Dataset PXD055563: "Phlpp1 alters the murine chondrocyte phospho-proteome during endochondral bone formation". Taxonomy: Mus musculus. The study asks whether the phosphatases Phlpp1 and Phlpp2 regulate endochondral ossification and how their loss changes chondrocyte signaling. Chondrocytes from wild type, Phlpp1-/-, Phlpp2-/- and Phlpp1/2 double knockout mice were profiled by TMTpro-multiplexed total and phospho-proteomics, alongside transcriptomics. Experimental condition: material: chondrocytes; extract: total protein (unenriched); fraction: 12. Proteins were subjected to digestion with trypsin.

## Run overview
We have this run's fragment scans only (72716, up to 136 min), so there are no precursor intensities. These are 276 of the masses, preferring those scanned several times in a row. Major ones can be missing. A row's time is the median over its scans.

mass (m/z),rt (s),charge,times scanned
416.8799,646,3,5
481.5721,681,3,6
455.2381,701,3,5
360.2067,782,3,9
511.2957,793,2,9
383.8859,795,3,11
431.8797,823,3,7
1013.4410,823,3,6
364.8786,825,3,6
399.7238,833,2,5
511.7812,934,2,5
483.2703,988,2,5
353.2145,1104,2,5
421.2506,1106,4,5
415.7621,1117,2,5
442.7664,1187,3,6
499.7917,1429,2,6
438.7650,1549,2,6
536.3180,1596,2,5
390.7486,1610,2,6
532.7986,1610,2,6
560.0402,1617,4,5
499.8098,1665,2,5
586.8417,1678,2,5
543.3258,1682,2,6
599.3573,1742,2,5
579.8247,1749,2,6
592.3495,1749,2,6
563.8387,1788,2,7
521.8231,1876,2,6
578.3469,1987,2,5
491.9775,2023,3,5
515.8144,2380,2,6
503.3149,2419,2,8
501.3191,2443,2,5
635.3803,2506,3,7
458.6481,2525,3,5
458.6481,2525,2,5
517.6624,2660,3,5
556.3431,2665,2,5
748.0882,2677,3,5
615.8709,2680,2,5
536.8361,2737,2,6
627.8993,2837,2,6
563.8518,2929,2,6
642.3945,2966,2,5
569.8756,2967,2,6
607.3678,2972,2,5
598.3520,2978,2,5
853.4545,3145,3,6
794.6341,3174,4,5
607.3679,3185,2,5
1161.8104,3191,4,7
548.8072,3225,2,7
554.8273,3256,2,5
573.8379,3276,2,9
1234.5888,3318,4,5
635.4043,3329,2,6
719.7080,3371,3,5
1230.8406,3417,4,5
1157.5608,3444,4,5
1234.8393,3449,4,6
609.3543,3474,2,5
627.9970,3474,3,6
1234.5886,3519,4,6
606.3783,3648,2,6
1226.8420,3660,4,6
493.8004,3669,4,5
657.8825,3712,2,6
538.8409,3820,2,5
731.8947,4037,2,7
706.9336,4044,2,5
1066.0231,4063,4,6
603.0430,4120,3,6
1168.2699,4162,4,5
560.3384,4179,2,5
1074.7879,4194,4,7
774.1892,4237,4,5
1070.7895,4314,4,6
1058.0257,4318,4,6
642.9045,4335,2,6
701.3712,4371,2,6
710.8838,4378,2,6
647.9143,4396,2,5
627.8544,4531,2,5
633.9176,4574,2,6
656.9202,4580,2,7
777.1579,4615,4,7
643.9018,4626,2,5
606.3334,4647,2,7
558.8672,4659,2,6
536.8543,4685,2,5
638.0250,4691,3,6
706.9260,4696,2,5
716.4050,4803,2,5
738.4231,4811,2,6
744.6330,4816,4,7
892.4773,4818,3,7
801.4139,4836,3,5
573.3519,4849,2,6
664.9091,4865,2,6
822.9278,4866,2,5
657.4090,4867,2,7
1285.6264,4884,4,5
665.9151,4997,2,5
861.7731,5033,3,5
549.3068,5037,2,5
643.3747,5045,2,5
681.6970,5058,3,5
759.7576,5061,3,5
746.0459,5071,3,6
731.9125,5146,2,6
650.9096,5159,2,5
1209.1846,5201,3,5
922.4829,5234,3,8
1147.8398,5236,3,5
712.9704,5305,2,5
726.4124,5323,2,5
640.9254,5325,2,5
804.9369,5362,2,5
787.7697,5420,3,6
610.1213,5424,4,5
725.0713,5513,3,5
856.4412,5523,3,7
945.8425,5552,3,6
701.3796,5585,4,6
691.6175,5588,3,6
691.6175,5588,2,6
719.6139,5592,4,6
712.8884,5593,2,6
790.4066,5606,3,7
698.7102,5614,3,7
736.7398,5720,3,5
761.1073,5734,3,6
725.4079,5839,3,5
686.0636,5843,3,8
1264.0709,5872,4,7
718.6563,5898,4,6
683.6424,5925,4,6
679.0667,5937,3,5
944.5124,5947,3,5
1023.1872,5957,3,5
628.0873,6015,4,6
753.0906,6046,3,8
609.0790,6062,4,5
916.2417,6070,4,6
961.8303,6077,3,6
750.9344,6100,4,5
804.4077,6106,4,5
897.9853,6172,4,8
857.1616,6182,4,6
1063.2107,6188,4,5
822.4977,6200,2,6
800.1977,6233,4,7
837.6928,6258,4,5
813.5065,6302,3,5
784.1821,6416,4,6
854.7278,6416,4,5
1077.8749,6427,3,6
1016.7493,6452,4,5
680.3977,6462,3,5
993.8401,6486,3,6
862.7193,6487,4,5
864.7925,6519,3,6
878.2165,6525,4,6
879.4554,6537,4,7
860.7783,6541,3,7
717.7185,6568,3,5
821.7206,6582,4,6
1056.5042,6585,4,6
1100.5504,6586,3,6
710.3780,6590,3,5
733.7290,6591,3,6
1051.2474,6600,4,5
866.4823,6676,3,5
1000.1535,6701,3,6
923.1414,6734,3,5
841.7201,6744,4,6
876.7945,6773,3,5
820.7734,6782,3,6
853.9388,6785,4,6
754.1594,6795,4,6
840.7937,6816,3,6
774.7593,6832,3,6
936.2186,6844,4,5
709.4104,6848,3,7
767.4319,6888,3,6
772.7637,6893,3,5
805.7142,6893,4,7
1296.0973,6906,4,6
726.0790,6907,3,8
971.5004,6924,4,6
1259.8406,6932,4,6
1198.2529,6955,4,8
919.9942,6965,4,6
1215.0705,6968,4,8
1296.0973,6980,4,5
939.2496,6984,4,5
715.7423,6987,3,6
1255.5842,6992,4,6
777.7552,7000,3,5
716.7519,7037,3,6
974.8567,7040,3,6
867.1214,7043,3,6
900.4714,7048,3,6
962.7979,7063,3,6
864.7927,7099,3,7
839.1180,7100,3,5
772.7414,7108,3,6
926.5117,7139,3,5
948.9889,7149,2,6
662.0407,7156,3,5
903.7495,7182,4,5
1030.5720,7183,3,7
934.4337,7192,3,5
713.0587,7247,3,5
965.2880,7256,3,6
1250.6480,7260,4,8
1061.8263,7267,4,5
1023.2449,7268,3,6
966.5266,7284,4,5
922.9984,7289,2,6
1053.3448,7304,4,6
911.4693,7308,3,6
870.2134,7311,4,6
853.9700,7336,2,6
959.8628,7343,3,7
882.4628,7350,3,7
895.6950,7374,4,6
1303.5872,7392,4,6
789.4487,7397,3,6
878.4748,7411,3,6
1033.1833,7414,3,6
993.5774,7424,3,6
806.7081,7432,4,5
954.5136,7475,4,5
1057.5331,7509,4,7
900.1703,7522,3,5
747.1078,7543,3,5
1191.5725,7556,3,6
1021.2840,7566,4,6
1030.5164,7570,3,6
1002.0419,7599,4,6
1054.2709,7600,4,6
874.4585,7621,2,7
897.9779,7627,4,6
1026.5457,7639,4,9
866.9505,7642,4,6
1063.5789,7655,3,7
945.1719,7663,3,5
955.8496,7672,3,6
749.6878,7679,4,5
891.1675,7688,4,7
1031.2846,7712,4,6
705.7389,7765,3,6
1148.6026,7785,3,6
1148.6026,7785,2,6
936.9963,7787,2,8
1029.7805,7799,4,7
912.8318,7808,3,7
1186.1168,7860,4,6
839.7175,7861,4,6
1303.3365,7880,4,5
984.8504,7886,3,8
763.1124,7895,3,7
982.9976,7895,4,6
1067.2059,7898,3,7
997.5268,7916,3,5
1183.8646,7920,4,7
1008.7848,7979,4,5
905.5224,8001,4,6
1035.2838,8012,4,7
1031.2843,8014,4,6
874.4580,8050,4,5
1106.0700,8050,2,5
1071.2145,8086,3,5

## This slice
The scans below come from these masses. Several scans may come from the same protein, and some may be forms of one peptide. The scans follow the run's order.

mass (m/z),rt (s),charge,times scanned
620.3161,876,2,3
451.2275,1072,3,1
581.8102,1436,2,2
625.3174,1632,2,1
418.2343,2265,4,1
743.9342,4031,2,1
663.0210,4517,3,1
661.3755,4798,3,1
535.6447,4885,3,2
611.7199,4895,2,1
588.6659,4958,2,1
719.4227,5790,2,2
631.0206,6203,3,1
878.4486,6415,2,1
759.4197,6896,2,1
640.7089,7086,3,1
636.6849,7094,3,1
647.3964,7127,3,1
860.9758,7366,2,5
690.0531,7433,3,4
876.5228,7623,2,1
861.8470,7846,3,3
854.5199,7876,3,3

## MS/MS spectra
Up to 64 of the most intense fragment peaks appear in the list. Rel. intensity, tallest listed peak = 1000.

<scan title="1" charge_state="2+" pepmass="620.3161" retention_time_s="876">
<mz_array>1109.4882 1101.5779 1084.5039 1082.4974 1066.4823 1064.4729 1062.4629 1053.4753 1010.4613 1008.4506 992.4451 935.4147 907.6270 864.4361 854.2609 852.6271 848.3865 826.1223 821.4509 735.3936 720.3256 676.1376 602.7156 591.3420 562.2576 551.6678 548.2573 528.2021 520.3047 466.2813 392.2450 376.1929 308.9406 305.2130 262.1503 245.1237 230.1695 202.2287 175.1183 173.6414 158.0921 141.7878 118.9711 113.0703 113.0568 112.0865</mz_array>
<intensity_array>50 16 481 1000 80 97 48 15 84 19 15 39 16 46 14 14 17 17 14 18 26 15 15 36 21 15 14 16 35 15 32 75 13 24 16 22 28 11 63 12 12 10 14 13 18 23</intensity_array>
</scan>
Interpretation: (+304.21)-SQASGENSR
Confidence: 0.99
Fragment matches:
175.1183	y1 +R
262.1503	y2 +S
376.1929	y3 +N
562.2576	y5 +GE
720.3256	y7 +AS
848.3865	y8 +Q
392.2450	b1 +(+304.21)-S
520.3047	b2 +Q
591.3420	b3 +A
735.3936	b5 +SG
864.4361	b6 +E
158.0921	y1-NH3
245.1237	y2-NH3
112.0865	imm R-NH3
305.2130	intact tag

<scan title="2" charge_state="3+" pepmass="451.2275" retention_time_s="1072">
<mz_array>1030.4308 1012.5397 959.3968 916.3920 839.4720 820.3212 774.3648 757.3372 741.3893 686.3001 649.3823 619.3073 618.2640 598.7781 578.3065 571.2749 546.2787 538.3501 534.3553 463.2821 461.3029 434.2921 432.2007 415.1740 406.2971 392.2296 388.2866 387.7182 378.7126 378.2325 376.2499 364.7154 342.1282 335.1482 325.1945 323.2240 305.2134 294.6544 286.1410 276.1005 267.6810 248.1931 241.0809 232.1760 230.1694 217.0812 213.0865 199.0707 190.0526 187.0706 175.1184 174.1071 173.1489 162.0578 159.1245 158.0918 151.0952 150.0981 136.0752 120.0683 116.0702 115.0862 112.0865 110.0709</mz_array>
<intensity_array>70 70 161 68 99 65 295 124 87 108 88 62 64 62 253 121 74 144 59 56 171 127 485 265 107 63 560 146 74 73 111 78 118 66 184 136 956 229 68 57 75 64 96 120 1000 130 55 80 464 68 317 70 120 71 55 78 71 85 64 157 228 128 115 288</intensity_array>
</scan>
Interpretation: (+304.21)-ASDADRPC(+57.02)R
Confidence: 0.99
Fragment matches:
175.1184	y1 +R
335.1482	y2 +C(+57.02)
432.2007	y3 +P
294.6544	y4++ +R
774.3648	y6 +AD
376.2499	b1 +(+304.21)-A
463.2821	b2 +S
578.3065	b3 +D
158.0918	y1-NH3
415.1740	y3-NH3
571.2749	y4-NH3
286.1410	y4-NH3++
686.3001	y5-NH3
757.3372	y6-NH3
959.3968	y8-NH3
112.0865	imm R-NH3
305.2134	intact tag

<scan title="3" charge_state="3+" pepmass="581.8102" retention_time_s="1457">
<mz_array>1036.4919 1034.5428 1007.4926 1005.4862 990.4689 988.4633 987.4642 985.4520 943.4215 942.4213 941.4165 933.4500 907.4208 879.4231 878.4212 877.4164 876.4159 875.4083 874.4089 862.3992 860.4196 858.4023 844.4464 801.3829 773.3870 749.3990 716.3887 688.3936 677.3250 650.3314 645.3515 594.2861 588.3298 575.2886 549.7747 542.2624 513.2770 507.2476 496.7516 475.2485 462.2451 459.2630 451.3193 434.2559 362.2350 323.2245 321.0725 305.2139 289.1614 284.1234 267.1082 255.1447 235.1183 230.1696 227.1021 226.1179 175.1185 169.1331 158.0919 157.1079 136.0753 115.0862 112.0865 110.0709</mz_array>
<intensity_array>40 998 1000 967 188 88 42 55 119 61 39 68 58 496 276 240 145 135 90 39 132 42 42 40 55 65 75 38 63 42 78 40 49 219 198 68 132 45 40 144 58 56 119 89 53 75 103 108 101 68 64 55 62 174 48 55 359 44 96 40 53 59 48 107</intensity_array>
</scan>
Interpretation: unidentified

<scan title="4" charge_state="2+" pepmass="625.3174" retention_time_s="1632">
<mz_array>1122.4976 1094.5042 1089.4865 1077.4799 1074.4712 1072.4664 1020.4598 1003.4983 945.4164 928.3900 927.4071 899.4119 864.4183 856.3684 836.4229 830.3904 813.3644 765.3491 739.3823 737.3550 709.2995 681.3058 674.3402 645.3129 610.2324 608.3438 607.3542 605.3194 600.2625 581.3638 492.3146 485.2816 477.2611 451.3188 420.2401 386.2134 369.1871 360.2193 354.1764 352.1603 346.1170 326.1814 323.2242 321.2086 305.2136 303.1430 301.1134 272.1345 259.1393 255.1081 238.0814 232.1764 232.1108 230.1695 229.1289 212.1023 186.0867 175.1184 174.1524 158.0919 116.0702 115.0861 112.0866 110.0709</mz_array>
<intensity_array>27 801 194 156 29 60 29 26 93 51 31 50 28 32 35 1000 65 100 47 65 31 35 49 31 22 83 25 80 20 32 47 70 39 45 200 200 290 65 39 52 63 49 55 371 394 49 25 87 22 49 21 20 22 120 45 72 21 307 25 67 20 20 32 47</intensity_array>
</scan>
Interpretation: (+304.21)-N(+0.98)GQC(+57.02)VPNR
Confidence: 0.99
Fragment matches:
175.1184	y1 +R
386.2134	y3 +PN
485.2816	y4 +V
645.3129	y5 +C(+57.02)
830.3904	y7 +GQ
420.2401	b1 +(+304.21)-N(+0.98)
477.2611	b2 +G
605.3194	b3 +Q
765.3491	b4 +C(+57.02)
864.4183	b5 +V
158.0919	y1-NH3
272.1345	y2-NH3
369.1871	y3-NH3
813.3644	y7-NH3
737.3550	a4
836.4229	a5
186.0867	int GQ
212.1023	int PN
346.1170	int GQC(+57.02)
112.0866	imm R-NH3
305.2136	intact tag

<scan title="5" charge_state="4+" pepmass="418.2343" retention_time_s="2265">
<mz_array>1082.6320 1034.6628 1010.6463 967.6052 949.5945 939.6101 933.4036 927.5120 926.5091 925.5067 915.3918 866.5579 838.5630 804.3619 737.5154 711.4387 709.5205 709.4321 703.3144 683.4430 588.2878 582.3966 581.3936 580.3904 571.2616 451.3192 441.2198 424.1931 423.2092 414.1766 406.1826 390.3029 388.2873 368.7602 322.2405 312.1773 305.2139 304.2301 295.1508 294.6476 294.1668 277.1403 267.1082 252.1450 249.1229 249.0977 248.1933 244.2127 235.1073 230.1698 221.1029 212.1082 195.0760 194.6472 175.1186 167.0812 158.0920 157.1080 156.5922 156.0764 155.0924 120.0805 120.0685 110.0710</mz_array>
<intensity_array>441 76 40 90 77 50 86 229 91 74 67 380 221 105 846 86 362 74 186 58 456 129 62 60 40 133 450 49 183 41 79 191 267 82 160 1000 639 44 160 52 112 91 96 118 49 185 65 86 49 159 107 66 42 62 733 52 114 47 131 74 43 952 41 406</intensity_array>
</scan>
Interpretation: (+304.21)-K(+304.21)ETDFEHR
Confidence: 0.99
Fragment matches:
175.1186	y1 +R
312.1773	y2 +H
156.5922	y2++
441.2198	y3 +E
588.2878	y4 +F
294.6476	y4++
703.3144	y5 +D
235.1073	y5+++
804.3619	y6 +T
933.4036	y7 +E
737.5154	b1 +(+304.21)-K(+304.21)
866.5579	b2 +E
967.6052	b3 +T
1082.6320	b4 +D
157.1080	y1-H2O
158.0920	y1-NH3
294.1668	y2-H2O
295.1508	y2-NH3
423.2092	y3-H2O
424.1931	y3-NH3
212.1082	y3-H2O++
571.2616	y4-NH3
915.3918	y7-H2O
949.5945	b3-H2O
709.5205	a1
838.5630	a2
939.6101	a3
249.0977	int EH-H2O
267.1082	int EH
414.1766	int FEH
110.0710	imm H
120.0805	imm F
305.2139	intact tag

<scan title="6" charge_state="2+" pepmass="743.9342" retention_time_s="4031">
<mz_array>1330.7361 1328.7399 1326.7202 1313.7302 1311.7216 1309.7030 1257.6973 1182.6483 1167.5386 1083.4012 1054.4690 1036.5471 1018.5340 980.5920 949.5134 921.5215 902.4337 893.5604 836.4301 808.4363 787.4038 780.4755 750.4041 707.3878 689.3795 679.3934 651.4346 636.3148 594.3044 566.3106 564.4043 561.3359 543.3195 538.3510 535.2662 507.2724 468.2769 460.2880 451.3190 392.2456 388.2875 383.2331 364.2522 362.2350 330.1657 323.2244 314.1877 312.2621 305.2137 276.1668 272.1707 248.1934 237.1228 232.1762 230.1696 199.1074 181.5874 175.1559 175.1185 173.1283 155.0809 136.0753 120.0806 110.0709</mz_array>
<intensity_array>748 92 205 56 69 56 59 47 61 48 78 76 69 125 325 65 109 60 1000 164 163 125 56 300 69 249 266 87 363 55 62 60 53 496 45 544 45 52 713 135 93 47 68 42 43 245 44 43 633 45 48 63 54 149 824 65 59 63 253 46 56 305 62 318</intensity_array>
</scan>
Interpretation: (+304.21)-SDSLEISK(+304.21)
Confidence: 0.99
Fragment matches:
451.3190	y1 +K(+304.21)
538.3510	y2 +S
651.4346	y3 +I
780.4755	y4 +E
893.5604	y5 +L
980.5920	y6 +S
392.2456	b1 +(+304.21)-S
507.2724	b2 +D
594.3044	b3 +S
707.3878	b4 +L
836.4301	b5 +E
949.5134	b6 +I
1036.5471	b7 +S
689.3795	b4-H2O
1018.5340	b7-H2O
364.2522	a1
566.3106	a3
679.3934	a4
808.4363	a5
921.5215	a6
330.1657	int SLE
305.2137	intact tag

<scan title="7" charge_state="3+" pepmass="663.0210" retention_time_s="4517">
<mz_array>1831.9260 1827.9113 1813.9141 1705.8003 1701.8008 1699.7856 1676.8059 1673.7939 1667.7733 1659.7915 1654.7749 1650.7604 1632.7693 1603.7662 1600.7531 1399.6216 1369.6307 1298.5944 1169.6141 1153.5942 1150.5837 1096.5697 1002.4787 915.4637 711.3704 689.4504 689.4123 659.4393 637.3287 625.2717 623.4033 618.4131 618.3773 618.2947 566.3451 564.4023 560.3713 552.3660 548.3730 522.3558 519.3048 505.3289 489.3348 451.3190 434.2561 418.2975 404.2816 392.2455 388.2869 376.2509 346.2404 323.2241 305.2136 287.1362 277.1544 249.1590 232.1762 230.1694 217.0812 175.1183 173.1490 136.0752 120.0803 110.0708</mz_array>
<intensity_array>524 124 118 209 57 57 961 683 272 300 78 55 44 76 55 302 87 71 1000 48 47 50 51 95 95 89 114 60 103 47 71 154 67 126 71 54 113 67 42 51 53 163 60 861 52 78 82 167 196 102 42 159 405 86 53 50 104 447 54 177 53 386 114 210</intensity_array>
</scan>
Interpretation: (+304.21)-SLIASEEEYSTK(+304.21) + a sodium ion in place of a proton (+21.982 Da) (site open)
Confidence: 0.90
Fragment matches:
451.3190	y1 +K(+304.21)
552.3660	y2 +T
1298.5944	y8
1369.6307	y9 +A
392.2455	b1 +(+304.21)-S
505.3289	b2 +L
618.4131	b3 +I
689.4504	b4 +A
136.0752	imm Y
305.2136	intact tag

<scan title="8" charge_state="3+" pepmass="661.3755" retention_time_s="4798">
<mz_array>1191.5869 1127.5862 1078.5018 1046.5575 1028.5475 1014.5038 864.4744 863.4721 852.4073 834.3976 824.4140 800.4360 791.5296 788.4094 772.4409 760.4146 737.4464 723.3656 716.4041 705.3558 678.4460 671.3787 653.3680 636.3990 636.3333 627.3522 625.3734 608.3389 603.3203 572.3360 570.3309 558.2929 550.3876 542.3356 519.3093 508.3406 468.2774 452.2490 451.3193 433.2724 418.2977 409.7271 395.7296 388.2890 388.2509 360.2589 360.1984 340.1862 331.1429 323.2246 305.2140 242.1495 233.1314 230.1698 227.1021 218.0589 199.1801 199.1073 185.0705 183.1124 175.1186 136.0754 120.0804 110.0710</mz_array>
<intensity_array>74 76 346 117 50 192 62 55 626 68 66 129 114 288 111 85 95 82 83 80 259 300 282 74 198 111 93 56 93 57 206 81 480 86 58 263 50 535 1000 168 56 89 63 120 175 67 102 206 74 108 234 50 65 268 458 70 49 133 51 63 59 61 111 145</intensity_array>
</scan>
Interpretation: (+304.21)-M(+15.99)PSSEPELIQVK(+304.21)
Confidence: 0.99
Fragment matches:
451.3193	y1 +K(+304.21)
550.3876	y2 +V
678.4460	y3 +Q
791.5296	y4 +I
452.2490	b1 +(+304.21)-M(+15.99)
636.3333	b3 +PS
723.3656	b4 +S
852.4073	b5 +E
1078.5018	b7 +PE
1191.5869	b8 +L
572.3360	b3-CH4SO
705.3558	b4-H2O
788.4094	b5-CH4SO
834.3976	b5-H2O
1014.5038	b7-CH4SO
1127.5862	b8-CH4SO
608.3389	a3
824.4140	a5
340.1862	int PEL
305.2140	intact tag

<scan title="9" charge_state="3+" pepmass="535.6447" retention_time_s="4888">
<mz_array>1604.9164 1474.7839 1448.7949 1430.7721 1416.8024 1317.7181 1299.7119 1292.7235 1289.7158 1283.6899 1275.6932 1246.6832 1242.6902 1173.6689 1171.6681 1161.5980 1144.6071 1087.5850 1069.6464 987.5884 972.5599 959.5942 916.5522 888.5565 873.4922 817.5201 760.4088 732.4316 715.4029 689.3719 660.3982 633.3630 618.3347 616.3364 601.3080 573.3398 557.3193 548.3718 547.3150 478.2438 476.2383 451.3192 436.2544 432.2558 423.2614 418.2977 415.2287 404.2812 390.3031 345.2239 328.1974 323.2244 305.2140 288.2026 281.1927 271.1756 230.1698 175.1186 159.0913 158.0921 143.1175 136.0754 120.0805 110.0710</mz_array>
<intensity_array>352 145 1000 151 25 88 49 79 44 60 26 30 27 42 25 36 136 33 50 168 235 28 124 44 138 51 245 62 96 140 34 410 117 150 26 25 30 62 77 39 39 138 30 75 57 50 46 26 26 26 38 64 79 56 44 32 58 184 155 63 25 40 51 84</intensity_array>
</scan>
Interpretation: (+304.21)-RGDVLAAWSGIR
Confidence: 0.99
Fragment matches:
175.1186	y1 +R
288.2026	y2 +I
345.2239	y3 +G
432.2558	y4 +S
618.3347	y5 +W
689.3719	y6 +A
760.4088	y7 +A
873.4922	y8 +L
972.5599	y9 +V
1087.5850	y10 +D
1144.6071	y11 +G
633.3630	b3 +(+304.21)-RGD
732.4316	b4 +V
423.2614	b5++ +L
916.5522	b6 +A
987.5884	b7 +A
1173.6689	b8 +W
1317.7181	b10 +SG
158.0921	y1-NH3
271.1756	y2-NH3
328.1974	y3-NH3
415.2287	y4-NH3
601.3080	y5-NH3
616.3364	b3-NH3
715.4029	b4-NH3
1242.6902	b9-H2O
1299.7119	b10-H2O
888.5565	a6
959.5942	a7
1604.9164	parent
159.0913	imm W
305.2140	intact tag

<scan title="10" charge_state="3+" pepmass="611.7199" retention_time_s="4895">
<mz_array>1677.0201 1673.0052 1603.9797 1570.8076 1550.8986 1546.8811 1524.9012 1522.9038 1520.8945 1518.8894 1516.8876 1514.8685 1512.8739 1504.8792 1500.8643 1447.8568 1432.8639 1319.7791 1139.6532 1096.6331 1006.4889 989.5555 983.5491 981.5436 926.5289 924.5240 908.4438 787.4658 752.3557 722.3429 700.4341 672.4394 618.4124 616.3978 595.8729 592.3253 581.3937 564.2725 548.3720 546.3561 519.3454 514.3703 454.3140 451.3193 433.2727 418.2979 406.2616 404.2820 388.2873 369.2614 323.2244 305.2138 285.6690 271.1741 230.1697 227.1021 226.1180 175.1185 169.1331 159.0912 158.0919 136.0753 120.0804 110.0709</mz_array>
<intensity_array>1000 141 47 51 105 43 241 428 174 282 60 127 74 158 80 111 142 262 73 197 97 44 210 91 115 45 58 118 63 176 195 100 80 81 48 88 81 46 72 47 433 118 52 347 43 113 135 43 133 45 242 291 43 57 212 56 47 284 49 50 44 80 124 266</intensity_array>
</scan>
Interpretation: (+304.21)-K(+304.21)LGPEGELLIR
Confidence: 0.99
Fragment matches:
175.1185	y1 +R
514.3703	y4 +LLI
700.4341	y6 +GE
926.5289	y8 +PE
983.5491	y9 +G
1096.6331	y10 +L
369.2614	b1++ +(+304.21)-K(+304.21)
454.3140	b3++ +LG
595.8729	b6++ +PEG
1319.7791	b7 +E
1432.8639	b8 +L
158.0919	y1-NH3
271.1741	y2-NH3
305.2138	intact tag

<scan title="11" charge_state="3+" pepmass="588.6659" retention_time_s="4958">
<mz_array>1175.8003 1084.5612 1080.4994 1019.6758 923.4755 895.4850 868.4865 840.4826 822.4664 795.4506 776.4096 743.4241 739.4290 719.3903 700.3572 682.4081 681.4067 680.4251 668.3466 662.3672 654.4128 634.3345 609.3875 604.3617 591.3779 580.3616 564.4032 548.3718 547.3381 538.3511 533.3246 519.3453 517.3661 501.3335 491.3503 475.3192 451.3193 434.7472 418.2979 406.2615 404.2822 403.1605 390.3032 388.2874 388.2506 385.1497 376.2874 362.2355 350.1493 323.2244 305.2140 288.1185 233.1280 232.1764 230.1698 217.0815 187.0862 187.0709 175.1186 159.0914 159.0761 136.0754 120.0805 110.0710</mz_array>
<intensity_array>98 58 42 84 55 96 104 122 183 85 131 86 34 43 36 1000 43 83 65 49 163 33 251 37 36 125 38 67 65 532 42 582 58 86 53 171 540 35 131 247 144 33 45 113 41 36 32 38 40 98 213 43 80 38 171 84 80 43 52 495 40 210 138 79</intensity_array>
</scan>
Interpretation: (+304.21)-TIYWTDAASK(+304.21)
Confidence: 0.99
Fragment matches:
451.3193	y1 +K(+304.21)
538.3511	y2 +S
609.3875	y3 +A
680.4251	y4 +A
795.4506	y5 +D
406.2615	b1 +(+304.21)-T
519.3453	b2 +I
682.4081	b3 +Y
868.4865	b4 +W
1084.5612	b6 +TD
591.3779	y3-H2O
501.3335	b2-H2O
491.3503	a2
654.4128	a3
159.0761	int AS
187.0709	int DA
217.0815	int TD
288.1185	int TDA
350.1493	int YW
385.1497	int WTD-H2O
403.1605	int WTD
136.0754	imm Y
159.0914	imm W
305.2140	intact tag

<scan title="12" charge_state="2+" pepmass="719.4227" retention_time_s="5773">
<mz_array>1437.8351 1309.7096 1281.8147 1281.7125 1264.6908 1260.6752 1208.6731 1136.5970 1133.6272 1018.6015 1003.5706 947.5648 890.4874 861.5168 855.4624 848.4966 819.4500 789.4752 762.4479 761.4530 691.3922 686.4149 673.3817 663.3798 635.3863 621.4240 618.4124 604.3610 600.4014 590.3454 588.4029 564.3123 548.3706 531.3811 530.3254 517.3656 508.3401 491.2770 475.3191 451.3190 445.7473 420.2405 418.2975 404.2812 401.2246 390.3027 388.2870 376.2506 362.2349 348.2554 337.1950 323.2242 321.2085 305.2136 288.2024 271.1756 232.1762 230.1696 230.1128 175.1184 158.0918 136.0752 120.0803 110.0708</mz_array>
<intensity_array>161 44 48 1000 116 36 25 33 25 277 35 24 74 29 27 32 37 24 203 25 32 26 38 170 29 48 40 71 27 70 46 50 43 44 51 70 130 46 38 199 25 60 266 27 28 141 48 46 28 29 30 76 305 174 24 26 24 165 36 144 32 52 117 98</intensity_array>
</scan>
Interpretation: (+304.21)-DAVTQALFLR
Confidence: 0.99
Fragment matches:
175.1184	y1 +R
288.2024	y2 +L
848.4966	y7
947.5648	y8 +V
1018.6015	y9 +A
420.2405	b1 +(+304.21)-D
491.2770	b2 +A
590.3454	b3 +V
691.3922	b4 +T
819.4500	b5 +Q
890.4874	b6 +A
1003.5706	b7 +L
158.0918	y1-NH3
271.1756	y2-NH3
673.3817	b4-H2O
1437.8351	parent
120.0803	imm F
305.2136	intact tag

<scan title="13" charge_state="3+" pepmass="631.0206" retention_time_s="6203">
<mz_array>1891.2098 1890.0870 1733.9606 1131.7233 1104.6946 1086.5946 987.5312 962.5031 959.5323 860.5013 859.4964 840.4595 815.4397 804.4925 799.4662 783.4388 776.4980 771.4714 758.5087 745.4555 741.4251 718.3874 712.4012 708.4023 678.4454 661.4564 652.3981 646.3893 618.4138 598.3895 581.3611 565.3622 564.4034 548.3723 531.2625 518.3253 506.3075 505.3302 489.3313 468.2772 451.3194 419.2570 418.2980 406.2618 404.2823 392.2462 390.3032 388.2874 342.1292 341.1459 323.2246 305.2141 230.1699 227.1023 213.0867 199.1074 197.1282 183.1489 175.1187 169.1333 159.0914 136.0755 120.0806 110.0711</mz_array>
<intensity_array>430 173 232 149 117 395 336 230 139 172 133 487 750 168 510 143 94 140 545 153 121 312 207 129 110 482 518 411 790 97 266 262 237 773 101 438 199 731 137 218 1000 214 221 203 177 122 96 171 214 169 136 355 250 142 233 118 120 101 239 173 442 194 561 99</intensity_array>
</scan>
Interpretation: (+304.21)-YIMAGFPVC(+57.02)PK(+304.21)
Confidence: 0.99
Fragment matches:
451.3194	y1 +K(+304.21)
548.3723	y2 +P
708.4023	y3 +C(+57.02)
468.2772	b1 +(+304.21)-Y
581.3611	b2 +I
712.4012	b3 +M
783.4388	b4 +A
840.4595	b5 +G
987.5312	b6 +F
959.5323	a6
120.0806	imm F
136.0755	imm Y
305.2141	intact tag

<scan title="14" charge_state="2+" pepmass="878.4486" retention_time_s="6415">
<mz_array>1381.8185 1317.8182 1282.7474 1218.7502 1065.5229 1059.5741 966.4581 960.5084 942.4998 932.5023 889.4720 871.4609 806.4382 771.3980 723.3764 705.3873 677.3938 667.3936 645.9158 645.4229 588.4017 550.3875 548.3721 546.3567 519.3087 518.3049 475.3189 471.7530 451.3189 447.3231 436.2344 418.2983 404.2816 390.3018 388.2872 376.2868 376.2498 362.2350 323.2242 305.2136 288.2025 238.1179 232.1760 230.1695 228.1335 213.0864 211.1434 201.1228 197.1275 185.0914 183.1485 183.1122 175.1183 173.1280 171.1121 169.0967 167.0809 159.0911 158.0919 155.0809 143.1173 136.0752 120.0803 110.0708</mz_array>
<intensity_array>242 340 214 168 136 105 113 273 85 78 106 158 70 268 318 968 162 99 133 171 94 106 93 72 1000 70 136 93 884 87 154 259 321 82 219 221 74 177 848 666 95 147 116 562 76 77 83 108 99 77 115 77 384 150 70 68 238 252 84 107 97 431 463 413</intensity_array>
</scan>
Interpretation: not identified

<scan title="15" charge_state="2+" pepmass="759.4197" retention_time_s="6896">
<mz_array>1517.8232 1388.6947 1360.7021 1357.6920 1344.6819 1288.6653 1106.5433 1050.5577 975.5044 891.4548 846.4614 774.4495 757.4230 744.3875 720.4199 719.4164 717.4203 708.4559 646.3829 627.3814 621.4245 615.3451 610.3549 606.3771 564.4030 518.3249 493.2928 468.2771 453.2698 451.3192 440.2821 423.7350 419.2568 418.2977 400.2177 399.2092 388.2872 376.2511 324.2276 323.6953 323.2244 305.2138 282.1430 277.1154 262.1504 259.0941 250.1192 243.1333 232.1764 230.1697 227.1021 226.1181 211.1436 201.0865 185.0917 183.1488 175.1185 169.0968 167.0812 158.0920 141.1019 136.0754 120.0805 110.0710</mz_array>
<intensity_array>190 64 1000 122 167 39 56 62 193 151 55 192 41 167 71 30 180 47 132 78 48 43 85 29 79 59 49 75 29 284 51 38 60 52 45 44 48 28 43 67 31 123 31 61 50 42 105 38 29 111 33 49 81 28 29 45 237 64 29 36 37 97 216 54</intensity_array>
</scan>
Interpretation: (+304.21)-YFEFPLLER
Confidence: 0.99
Fragment matches:
175.1185	y1 +R
627.3814	y5
774.4495	y6 +F
1050.5577	y8 +FE
468.2771	b1 +(+304.21)-Y
615.3451	b2 +F
744.3875	b3 +E
891.4548	b4 +F
158.0920	y1-NH3
400.2177	y3-NH3
610.3549	y5-NH3
757.4230	y6-NH3
440.2821	a1
1517.8232	parent
324.2276	int PLL
453.2698	int PLLE
120.0805	imm F
136.0754	imm Y
305.2138	intact tag

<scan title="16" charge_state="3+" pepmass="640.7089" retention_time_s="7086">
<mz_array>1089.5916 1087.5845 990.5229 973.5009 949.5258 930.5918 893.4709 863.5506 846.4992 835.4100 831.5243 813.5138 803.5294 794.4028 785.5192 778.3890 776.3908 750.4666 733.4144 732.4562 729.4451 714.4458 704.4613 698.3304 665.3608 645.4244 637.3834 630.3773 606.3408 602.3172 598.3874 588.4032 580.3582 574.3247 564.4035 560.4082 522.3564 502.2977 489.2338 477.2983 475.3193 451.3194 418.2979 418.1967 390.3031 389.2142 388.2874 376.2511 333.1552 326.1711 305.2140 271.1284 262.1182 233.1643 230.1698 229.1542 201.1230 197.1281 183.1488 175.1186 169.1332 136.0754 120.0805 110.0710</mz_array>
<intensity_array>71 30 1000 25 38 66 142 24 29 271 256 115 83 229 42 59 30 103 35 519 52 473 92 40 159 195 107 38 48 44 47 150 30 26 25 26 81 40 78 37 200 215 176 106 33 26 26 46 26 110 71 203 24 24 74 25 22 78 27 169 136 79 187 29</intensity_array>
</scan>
Interpretation: (+304.21)-LGLGSVVPVEYLVDR
Confidence: 0.99
Fragment matches:
175.1186	y1 +R
389.2142	y3 +VD
502.2977	y4 +L
665.3608	y5 +Y
794.4028	y6 +E
893.4709	y7 +V
990.5229	y8 +P
1089.5916	y9 +V
418.2979	b1 +(+304.21)-L
475.3193	b2 +G
588.4032	b3 +L
645.4244	b4 +G
732.4562	b5 +S
831.5243	b6 +V
930.5918	b7 +V
776.3908	y6-H2O
973.5009	y8-NH3
714.4458	b5-H2O
813.5138	b6-H2O
390.3031	a1
560.4082	a3
704.4613	a5
803.5294	a6
169.1332	int VP-CO
197.1281	int VP
326.1711	int PVE
489.2338	int PVEY
602.3172	int PVEYL
136.0754	imm Y
305.2140	intact tag

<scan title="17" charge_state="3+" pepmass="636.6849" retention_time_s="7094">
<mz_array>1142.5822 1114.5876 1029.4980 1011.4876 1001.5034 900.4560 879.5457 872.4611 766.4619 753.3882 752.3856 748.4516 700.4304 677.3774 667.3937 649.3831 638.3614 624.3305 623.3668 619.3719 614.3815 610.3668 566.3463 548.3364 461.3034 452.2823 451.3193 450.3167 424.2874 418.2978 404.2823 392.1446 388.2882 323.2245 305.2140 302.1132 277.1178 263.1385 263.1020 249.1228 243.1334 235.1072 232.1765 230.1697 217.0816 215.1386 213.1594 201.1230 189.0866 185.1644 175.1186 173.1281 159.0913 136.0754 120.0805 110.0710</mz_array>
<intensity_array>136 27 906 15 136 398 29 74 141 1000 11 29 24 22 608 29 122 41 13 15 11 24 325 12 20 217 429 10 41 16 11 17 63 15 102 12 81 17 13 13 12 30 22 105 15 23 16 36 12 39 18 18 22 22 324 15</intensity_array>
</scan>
Interpretation: (+304.21)-FWDFELVTDK(+304.21)
Confidence: 0.99
Fragment matches:
451.3193	y1 +K(+304.21)
566.3463	y2 +D
667.3937	y3 +T
766.4619	y4 +V
879.5457	y5 +L
452.2823	b1 +(+304.21)-F
638.3614	b2 +W
753.3882	b3 +D
900.4560	b4 +F
1029.4980	b5 +E
1142.5822	b6 +L
548.3364	y2-H2O
649.3831	y3-H2O
748.4516	y4-H2O
1011.4876	b5-H2O
424.2874	a1
610.3668	a2
872.4611	a4
1001.5034	a5
1114.5876	a6
173.1281	int VT-CO
185.1644	int LV-CO
189.0866	int TD-CO
201.1230	int VT
213.1594	int LV
215.1386	int EL-CO
217.0816	int TD
235.1072	int DF-CO
243.1334	int EL
249.1228	int FE-CO
263.1020	int DF
277.1178	int FE
302.1132	int WD
392.1446	int DFE
120.0805	imm F
159.0913	imm W
305.2140	intact tag

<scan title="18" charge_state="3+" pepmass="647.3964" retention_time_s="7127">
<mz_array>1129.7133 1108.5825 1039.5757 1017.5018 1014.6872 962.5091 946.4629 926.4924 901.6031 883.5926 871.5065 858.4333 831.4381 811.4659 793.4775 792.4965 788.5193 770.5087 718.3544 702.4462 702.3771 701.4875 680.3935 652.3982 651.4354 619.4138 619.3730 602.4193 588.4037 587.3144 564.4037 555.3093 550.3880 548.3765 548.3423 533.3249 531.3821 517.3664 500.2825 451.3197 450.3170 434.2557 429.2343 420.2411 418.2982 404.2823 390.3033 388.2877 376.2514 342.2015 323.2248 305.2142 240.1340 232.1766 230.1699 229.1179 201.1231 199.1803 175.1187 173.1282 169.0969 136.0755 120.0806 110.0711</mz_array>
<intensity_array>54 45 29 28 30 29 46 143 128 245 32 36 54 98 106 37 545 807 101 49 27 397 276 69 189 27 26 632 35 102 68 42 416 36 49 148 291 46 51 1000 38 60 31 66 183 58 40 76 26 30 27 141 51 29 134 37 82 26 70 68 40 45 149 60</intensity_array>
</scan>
Interpretation: (+304.21)-LLAVSLLDC(+57.02)TVK(+304.21)
Confidence: 0.99
Fragment matches:
451.3197	y1 +K(+304.21)
550.3880	y2 +V
651.4354	y3 +T
811.4659	y4 +C(+57.02)
926.4924	y5 +D
1039.5757	y6 +L
418.2982	b1 +(+304.21)-L
531.3821	b2 +L
602.4193	b3 +A
701.4875	b4 +V
788.5193	b5 +S
901.6031	b6 +L
1014.6872	b7 +L
1129.7133	b8 +D
770.5087	b5-H2O
883.5926	b6-H2O
390.3033	a1
173.1282	int SL-CO
201.1231	int SL
229.1179	int LD
342.2015	int LLD
429.2343	int SLLD
305.2142	intact tag

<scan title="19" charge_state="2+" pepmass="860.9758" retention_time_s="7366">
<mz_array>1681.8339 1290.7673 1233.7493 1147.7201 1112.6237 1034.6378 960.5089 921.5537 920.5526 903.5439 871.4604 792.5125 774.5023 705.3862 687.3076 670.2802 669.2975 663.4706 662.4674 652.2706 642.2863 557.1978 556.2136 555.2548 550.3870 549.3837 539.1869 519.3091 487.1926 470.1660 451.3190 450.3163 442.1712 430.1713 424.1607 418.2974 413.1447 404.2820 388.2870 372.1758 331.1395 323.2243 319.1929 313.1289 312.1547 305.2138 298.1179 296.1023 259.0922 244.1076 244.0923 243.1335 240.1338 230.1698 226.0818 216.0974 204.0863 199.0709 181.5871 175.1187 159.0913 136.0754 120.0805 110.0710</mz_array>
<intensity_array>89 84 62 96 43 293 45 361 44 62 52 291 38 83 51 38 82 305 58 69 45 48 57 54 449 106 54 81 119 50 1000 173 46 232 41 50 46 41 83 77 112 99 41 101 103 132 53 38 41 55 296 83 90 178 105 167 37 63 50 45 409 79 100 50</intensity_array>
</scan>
Interpretation: NEWGSLLEELVK(+304.21)
Confidence: 0.99
Fragment matches:
451.3190	y1 +K(+304.21)
550.3870	y2 +V
663.4706	y3 +L
792.5125	y4 +E
921.5537	y5 +E
1034.6378	y6 +L
1147.7201	y7 +L
244.0923	b2 +NE
430.1713	b3 +W
487.1926	b4 +G
687.3076	b6 +SL
774.5023	y4-H2O
903.5439	y5-H2O
226.0818	b2-H2O
413.1447	b3-NH3
470.1660	b4-NH3
556.2136	b5-H2O
557.1978	b5-NH3
669.2975	b6-H2O
670.2802	b6-NH3
216.0974	a2
243.1335	int LE
244.1076	int WG
259.0922	int EE
313.1289	int WGS-H2O
331.1395	int WGS
372.1758	int LEE
159.0913	imm W
305.2138	intact tag

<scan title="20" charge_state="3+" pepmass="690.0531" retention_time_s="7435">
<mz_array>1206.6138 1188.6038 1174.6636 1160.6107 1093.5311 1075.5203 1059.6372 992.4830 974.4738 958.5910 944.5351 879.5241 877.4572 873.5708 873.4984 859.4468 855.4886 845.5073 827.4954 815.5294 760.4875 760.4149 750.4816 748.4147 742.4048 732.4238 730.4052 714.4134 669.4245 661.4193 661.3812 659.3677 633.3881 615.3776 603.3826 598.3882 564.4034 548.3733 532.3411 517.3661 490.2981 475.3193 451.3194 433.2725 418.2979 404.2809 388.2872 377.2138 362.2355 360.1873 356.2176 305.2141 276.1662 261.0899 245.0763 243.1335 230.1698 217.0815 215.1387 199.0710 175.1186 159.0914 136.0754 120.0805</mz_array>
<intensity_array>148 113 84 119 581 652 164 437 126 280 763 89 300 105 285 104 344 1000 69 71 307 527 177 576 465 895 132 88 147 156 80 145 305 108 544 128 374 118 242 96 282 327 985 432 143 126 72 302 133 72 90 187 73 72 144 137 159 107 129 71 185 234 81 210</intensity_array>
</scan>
Interpretation: no reliable match
Some peaks fit a peptide that may have been co-isolated: (+304.21)-QPETLAIMEWLK(+304.21) [z=3] - y1 451.3194, y2 564.4034, b3 659.3677, y3 750.4816, b4 760.4149, b5 873.4984, y4 879.5241, b6 944.5351

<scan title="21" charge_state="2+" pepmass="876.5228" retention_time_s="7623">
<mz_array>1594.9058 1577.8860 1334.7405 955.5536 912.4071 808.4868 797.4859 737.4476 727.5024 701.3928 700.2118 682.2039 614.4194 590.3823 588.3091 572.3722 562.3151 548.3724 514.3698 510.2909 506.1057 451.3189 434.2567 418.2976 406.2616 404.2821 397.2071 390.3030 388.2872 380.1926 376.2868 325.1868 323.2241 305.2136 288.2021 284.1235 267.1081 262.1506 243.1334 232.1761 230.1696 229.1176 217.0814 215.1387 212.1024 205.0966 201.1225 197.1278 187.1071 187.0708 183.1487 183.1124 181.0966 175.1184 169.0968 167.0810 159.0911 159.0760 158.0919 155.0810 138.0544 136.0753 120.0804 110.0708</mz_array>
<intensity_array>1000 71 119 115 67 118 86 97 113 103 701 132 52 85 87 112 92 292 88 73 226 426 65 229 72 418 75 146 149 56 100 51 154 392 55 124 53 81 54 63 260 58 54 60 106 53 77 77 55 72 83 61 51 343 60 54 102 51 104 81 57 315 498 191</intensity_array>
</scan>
Interpretation: (+304.21)-LTAFAFPGELLLR
Confidence: 0.99
Fragment matches:
175.1184	y1 +R
288.2021	y2 +L
514.3698	y4 +LL
797.4859	y7 +PGE
1334.7405	y12
418.2976	b1 +(+304.21)-L
590.3823	b3 +TA
737.4476	b4 +F
808.4868	b5 +A
955.5536	b6 +F
158.0919	y1-NH3
572.3722	b3-H2O
390.3030	a1
284.1235	int PGE
397.2071	int PGEL
510.2909	int PGELL
120.0804	imm F
305.2136	intact tag

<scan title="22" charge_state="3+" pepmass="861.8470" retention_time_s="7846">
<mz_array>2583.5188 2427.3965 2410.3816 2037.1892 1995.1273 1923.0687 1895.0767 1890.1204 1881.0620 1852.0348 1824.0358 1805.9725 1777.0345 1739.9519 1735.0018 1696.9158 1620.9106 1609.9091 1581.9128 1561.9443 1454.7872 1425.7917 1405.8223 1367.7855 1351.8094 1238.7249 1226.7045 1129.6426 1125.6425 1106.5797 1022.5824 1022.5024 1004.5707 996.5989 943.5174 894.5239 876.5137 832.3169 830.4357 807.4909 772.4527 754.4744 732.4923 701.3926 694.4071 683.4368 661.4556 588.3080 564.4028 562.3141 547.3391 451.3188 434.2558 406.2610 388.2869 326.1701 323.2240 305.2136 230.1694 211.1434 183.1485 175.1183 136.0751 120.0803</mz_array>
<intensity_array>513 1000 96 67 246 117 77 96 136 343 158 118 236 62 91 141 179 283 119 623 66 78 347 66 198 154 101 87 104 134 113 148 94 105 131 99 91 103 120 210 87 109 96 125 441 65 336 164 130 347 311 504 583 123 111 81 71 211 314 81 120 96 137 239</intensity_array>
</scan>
Interpretation: (+304.21)-EIFLSQPILLELEAPLK(+304.21) + a sodium ion in place of a proton (+21.982 Da) (site open)
Confidence: 0.90
Fragment matches:
451.3188	y1 +K(+304.21)
564.4028	y2 +L
661.4556	y3 +P
732.4923	y4 +A
996.5989	y6 +LE(+21.98)
1125.6425	y7 +E
1238.7249	y8 +L
1351.8094	y9 +L
1561.9443	y11 +PI
1777.0345	y13 +SQ
1890.1204	y14 +L
2037.1892	y15 +F
434.2558	b1 +(+304.21)-E
547.3391	b2 +I
694.4071	b3 +F
807.4909	b4 +L
894.5239	b5 +S
1022.5824	b6 +Q
1852.0348	b13
1923.0687	b14 +A
876.5137	b5-H2O
1004.5707	b6-H2O
406.2610	a1
1824.0358	a13
1895.0767	a14
2583.5188	parent
183.1485	int PI-CO
211.1434	int PI
120.0803	imm F
305.2136	intact tag

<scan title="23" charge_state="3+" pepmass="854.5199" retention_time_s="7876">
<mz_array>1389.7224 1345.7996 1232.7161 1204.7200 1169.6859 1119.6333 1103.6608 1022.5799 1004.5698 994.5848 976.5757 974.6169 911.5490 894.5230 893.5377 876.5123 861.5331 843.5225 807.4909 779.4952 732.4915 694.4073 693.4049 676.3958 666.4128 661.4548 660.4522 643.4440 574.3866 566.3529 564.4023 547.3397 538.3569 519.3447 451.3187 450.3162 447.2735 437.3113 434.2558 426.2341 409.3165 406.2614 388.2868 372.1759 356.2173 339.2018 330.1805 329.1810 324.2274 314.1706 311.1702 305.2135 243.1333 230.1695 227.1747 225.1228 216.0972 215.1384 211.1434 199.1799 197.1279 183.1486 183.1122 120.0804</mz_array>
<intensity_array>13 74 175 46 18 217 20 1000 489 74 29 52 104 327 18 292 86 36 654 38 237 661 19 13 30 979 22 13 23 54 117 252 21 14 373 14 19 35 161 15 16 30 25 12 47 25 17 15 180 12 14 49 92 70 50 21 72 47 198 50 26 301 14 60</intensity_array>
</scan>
Relative to scan 22, the neutral mass is about 21.98 Da lighter. The peaks in common include that scan's b3, b4, b5, b6, y1, y2, y3 and y4. Shifted by that mass: that scan's y6 to 974.6169, y7 to 1103.6608.
Interpretation: (+304.21)-EIFLSQPILLELEAPLK(+304.21)
Confidence: 0.99
Fragment matches:
451.3187	y1 +K(+304.21)
564.4023	y2 +L
661.4548	y3 +P
732.4915	y4 +A
861.5331	y5 +E
974.6169	y6 +L
1103.6608	y7 +E
434.2558	b1 +(+304.21)-E
547.3397	b2 +I
694.4073	b3 +F
807.4909	b4 +L
894.5230	b5 +S
1022.5799	b6 +Q
1119.6333	b7 +P
1232.7161	b8 +I
1345.7996	b9 +L
643.4440	y3-H2O
843.5225	y5-H2O
676.3958	b3-H2O
876.5123	b5-H2O
1004.5698	b6-H2O
406.2614	a1
519.3447	a2
666.4128	a3
779.4952	a4
994.5848	a6
1204.7200	a8
183.1486	int PI-CO
199.1799	int IL-CO
211.1434	int PI
215.1384	int LE-CO
216.0972	int SQ
225.1228	int LE-H2O
227.1747	int IL
243.1333	int LE
311.1702	int LSQ-H2O
314.1706	int LEA
324.2274	int PIL
329.1810	int LSQ
339.2018	int QPI
356.2173	int LLE
372.1759	int ELE
426.2341	int LSQP
437.3113	int PILL
566.3529	int PILLE
120.0804	imm F
305.2135	intact tag

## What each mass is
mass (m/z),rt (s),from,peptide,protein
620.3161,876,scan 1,(+304.21)-SQASGENSR,Kdm3b
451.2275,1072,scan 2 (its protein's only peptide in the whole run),(+304.21)-ASDADRPC(+57.02)R,Mettl3 (rests on one peptide)
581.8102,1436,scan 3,unlabelled,-
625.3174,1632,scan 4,(+304.21)-N(+0.98)GQC(+57.02)VPNR,Vldlr
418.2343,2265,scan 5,(+304.21)-K(+304.21)ETDFEHR,Pfkl
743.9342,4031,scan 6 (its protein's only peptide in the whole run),(+304.21)-SDSLEISK(+304.21),Mgat4a (rests on one peptide)
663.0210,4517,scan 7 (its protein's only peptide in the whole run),"(+304.21)-SLIASEEEYSTK(+304.21) and a sodium ion in place of a proton (+21.982 Da), position not fixed by the fragments",Tpm2 (rests on one peptide)
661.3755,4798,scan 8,(+304.21)-M(+15.99)PSSEPELIQVK(+304.21),Slc1a5
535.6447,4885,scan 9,(+304.21)-RGDVLAAWSGIR,Gpd2
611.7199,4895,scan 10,(+304.21)-K(+304.21)LGPEGELLIR,Slc1a5
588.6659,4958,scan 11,(+304.21)-TIYWTDAASK(+304.21),Vldlr
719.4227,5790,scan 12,(+304.21)-DAVTQALFLR,Wdr3
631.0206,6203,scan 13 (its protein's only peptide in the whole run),(+304.21)-YIMAGFPVC(+57.02)PK(+304.21),Pde12 (rests on one peptide)
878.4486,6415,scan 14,unlabelled,-
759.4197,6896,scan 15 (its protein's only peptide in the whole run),(+304.21)-YFEFPLLER,Panx3 (rests on one peptide)
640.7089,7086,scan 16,(+304.21)-LGLGSVVPVEYLVDR,Kdm3b
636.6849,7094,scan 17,(+304.21)-FWDFELVTDK(+304.21),Wdr3
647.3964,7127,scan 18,(+304.21)-LLAVSLLDC(+57.02)TVK(+304.21),Wdr3
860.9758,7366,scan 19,NEWGSLLEELVK(+304.21),Pfkl
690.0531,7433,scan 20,unlabelled,-
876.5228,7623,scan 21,(+304.21)-LTAFAFPGELLLR,Slc1a5
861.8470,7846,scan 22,(+304.21)-EIFLSQPILLELEAPLK(+304.21) with a sodium ion in place of a proton (+21.982 Da) (unlocalised),Ppp1cc (or a close relative)
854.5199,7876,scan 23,(+304.21)-EIFLSQPILLELEAPLK(+304.21),Ppp1cc (or a close relative)

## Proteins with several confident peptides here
- Scans 1 and 16: 2 peptides of Lysine-specific demethylase 3B (Kdm3b, Q6ZPY7). These scans cover residues 130-144 and 456-464 of its 1762 residues.
- Scans 4 and 11: 2 peptides of Very low-density lipoprotein receptor (Vldlr, P98156). These scans cover residues 81-88 and 526-535 of its 873 residues.
- Scans 5 and 19: 2 peptides of ATP-dependent 6-phosphofructokinase, liver type (Pfkl, P12382). These scans cover residues 130-141 and 727-734 of its 780 residues.
- Scans 8, 10 and 21: 3 peptides of Amino acid transporter (Slc1a5, Q5U647). These scans cover residues 87-99, 261-271 and 506-517 of its 556 residues.
- Scans 12, 17 and 18: 3 peptides of WD repeat-containing protein 3 (Wdr3, Q8BHB4). These scans cover residues 150-159, 521-530 and 562-573 of its 942 residues.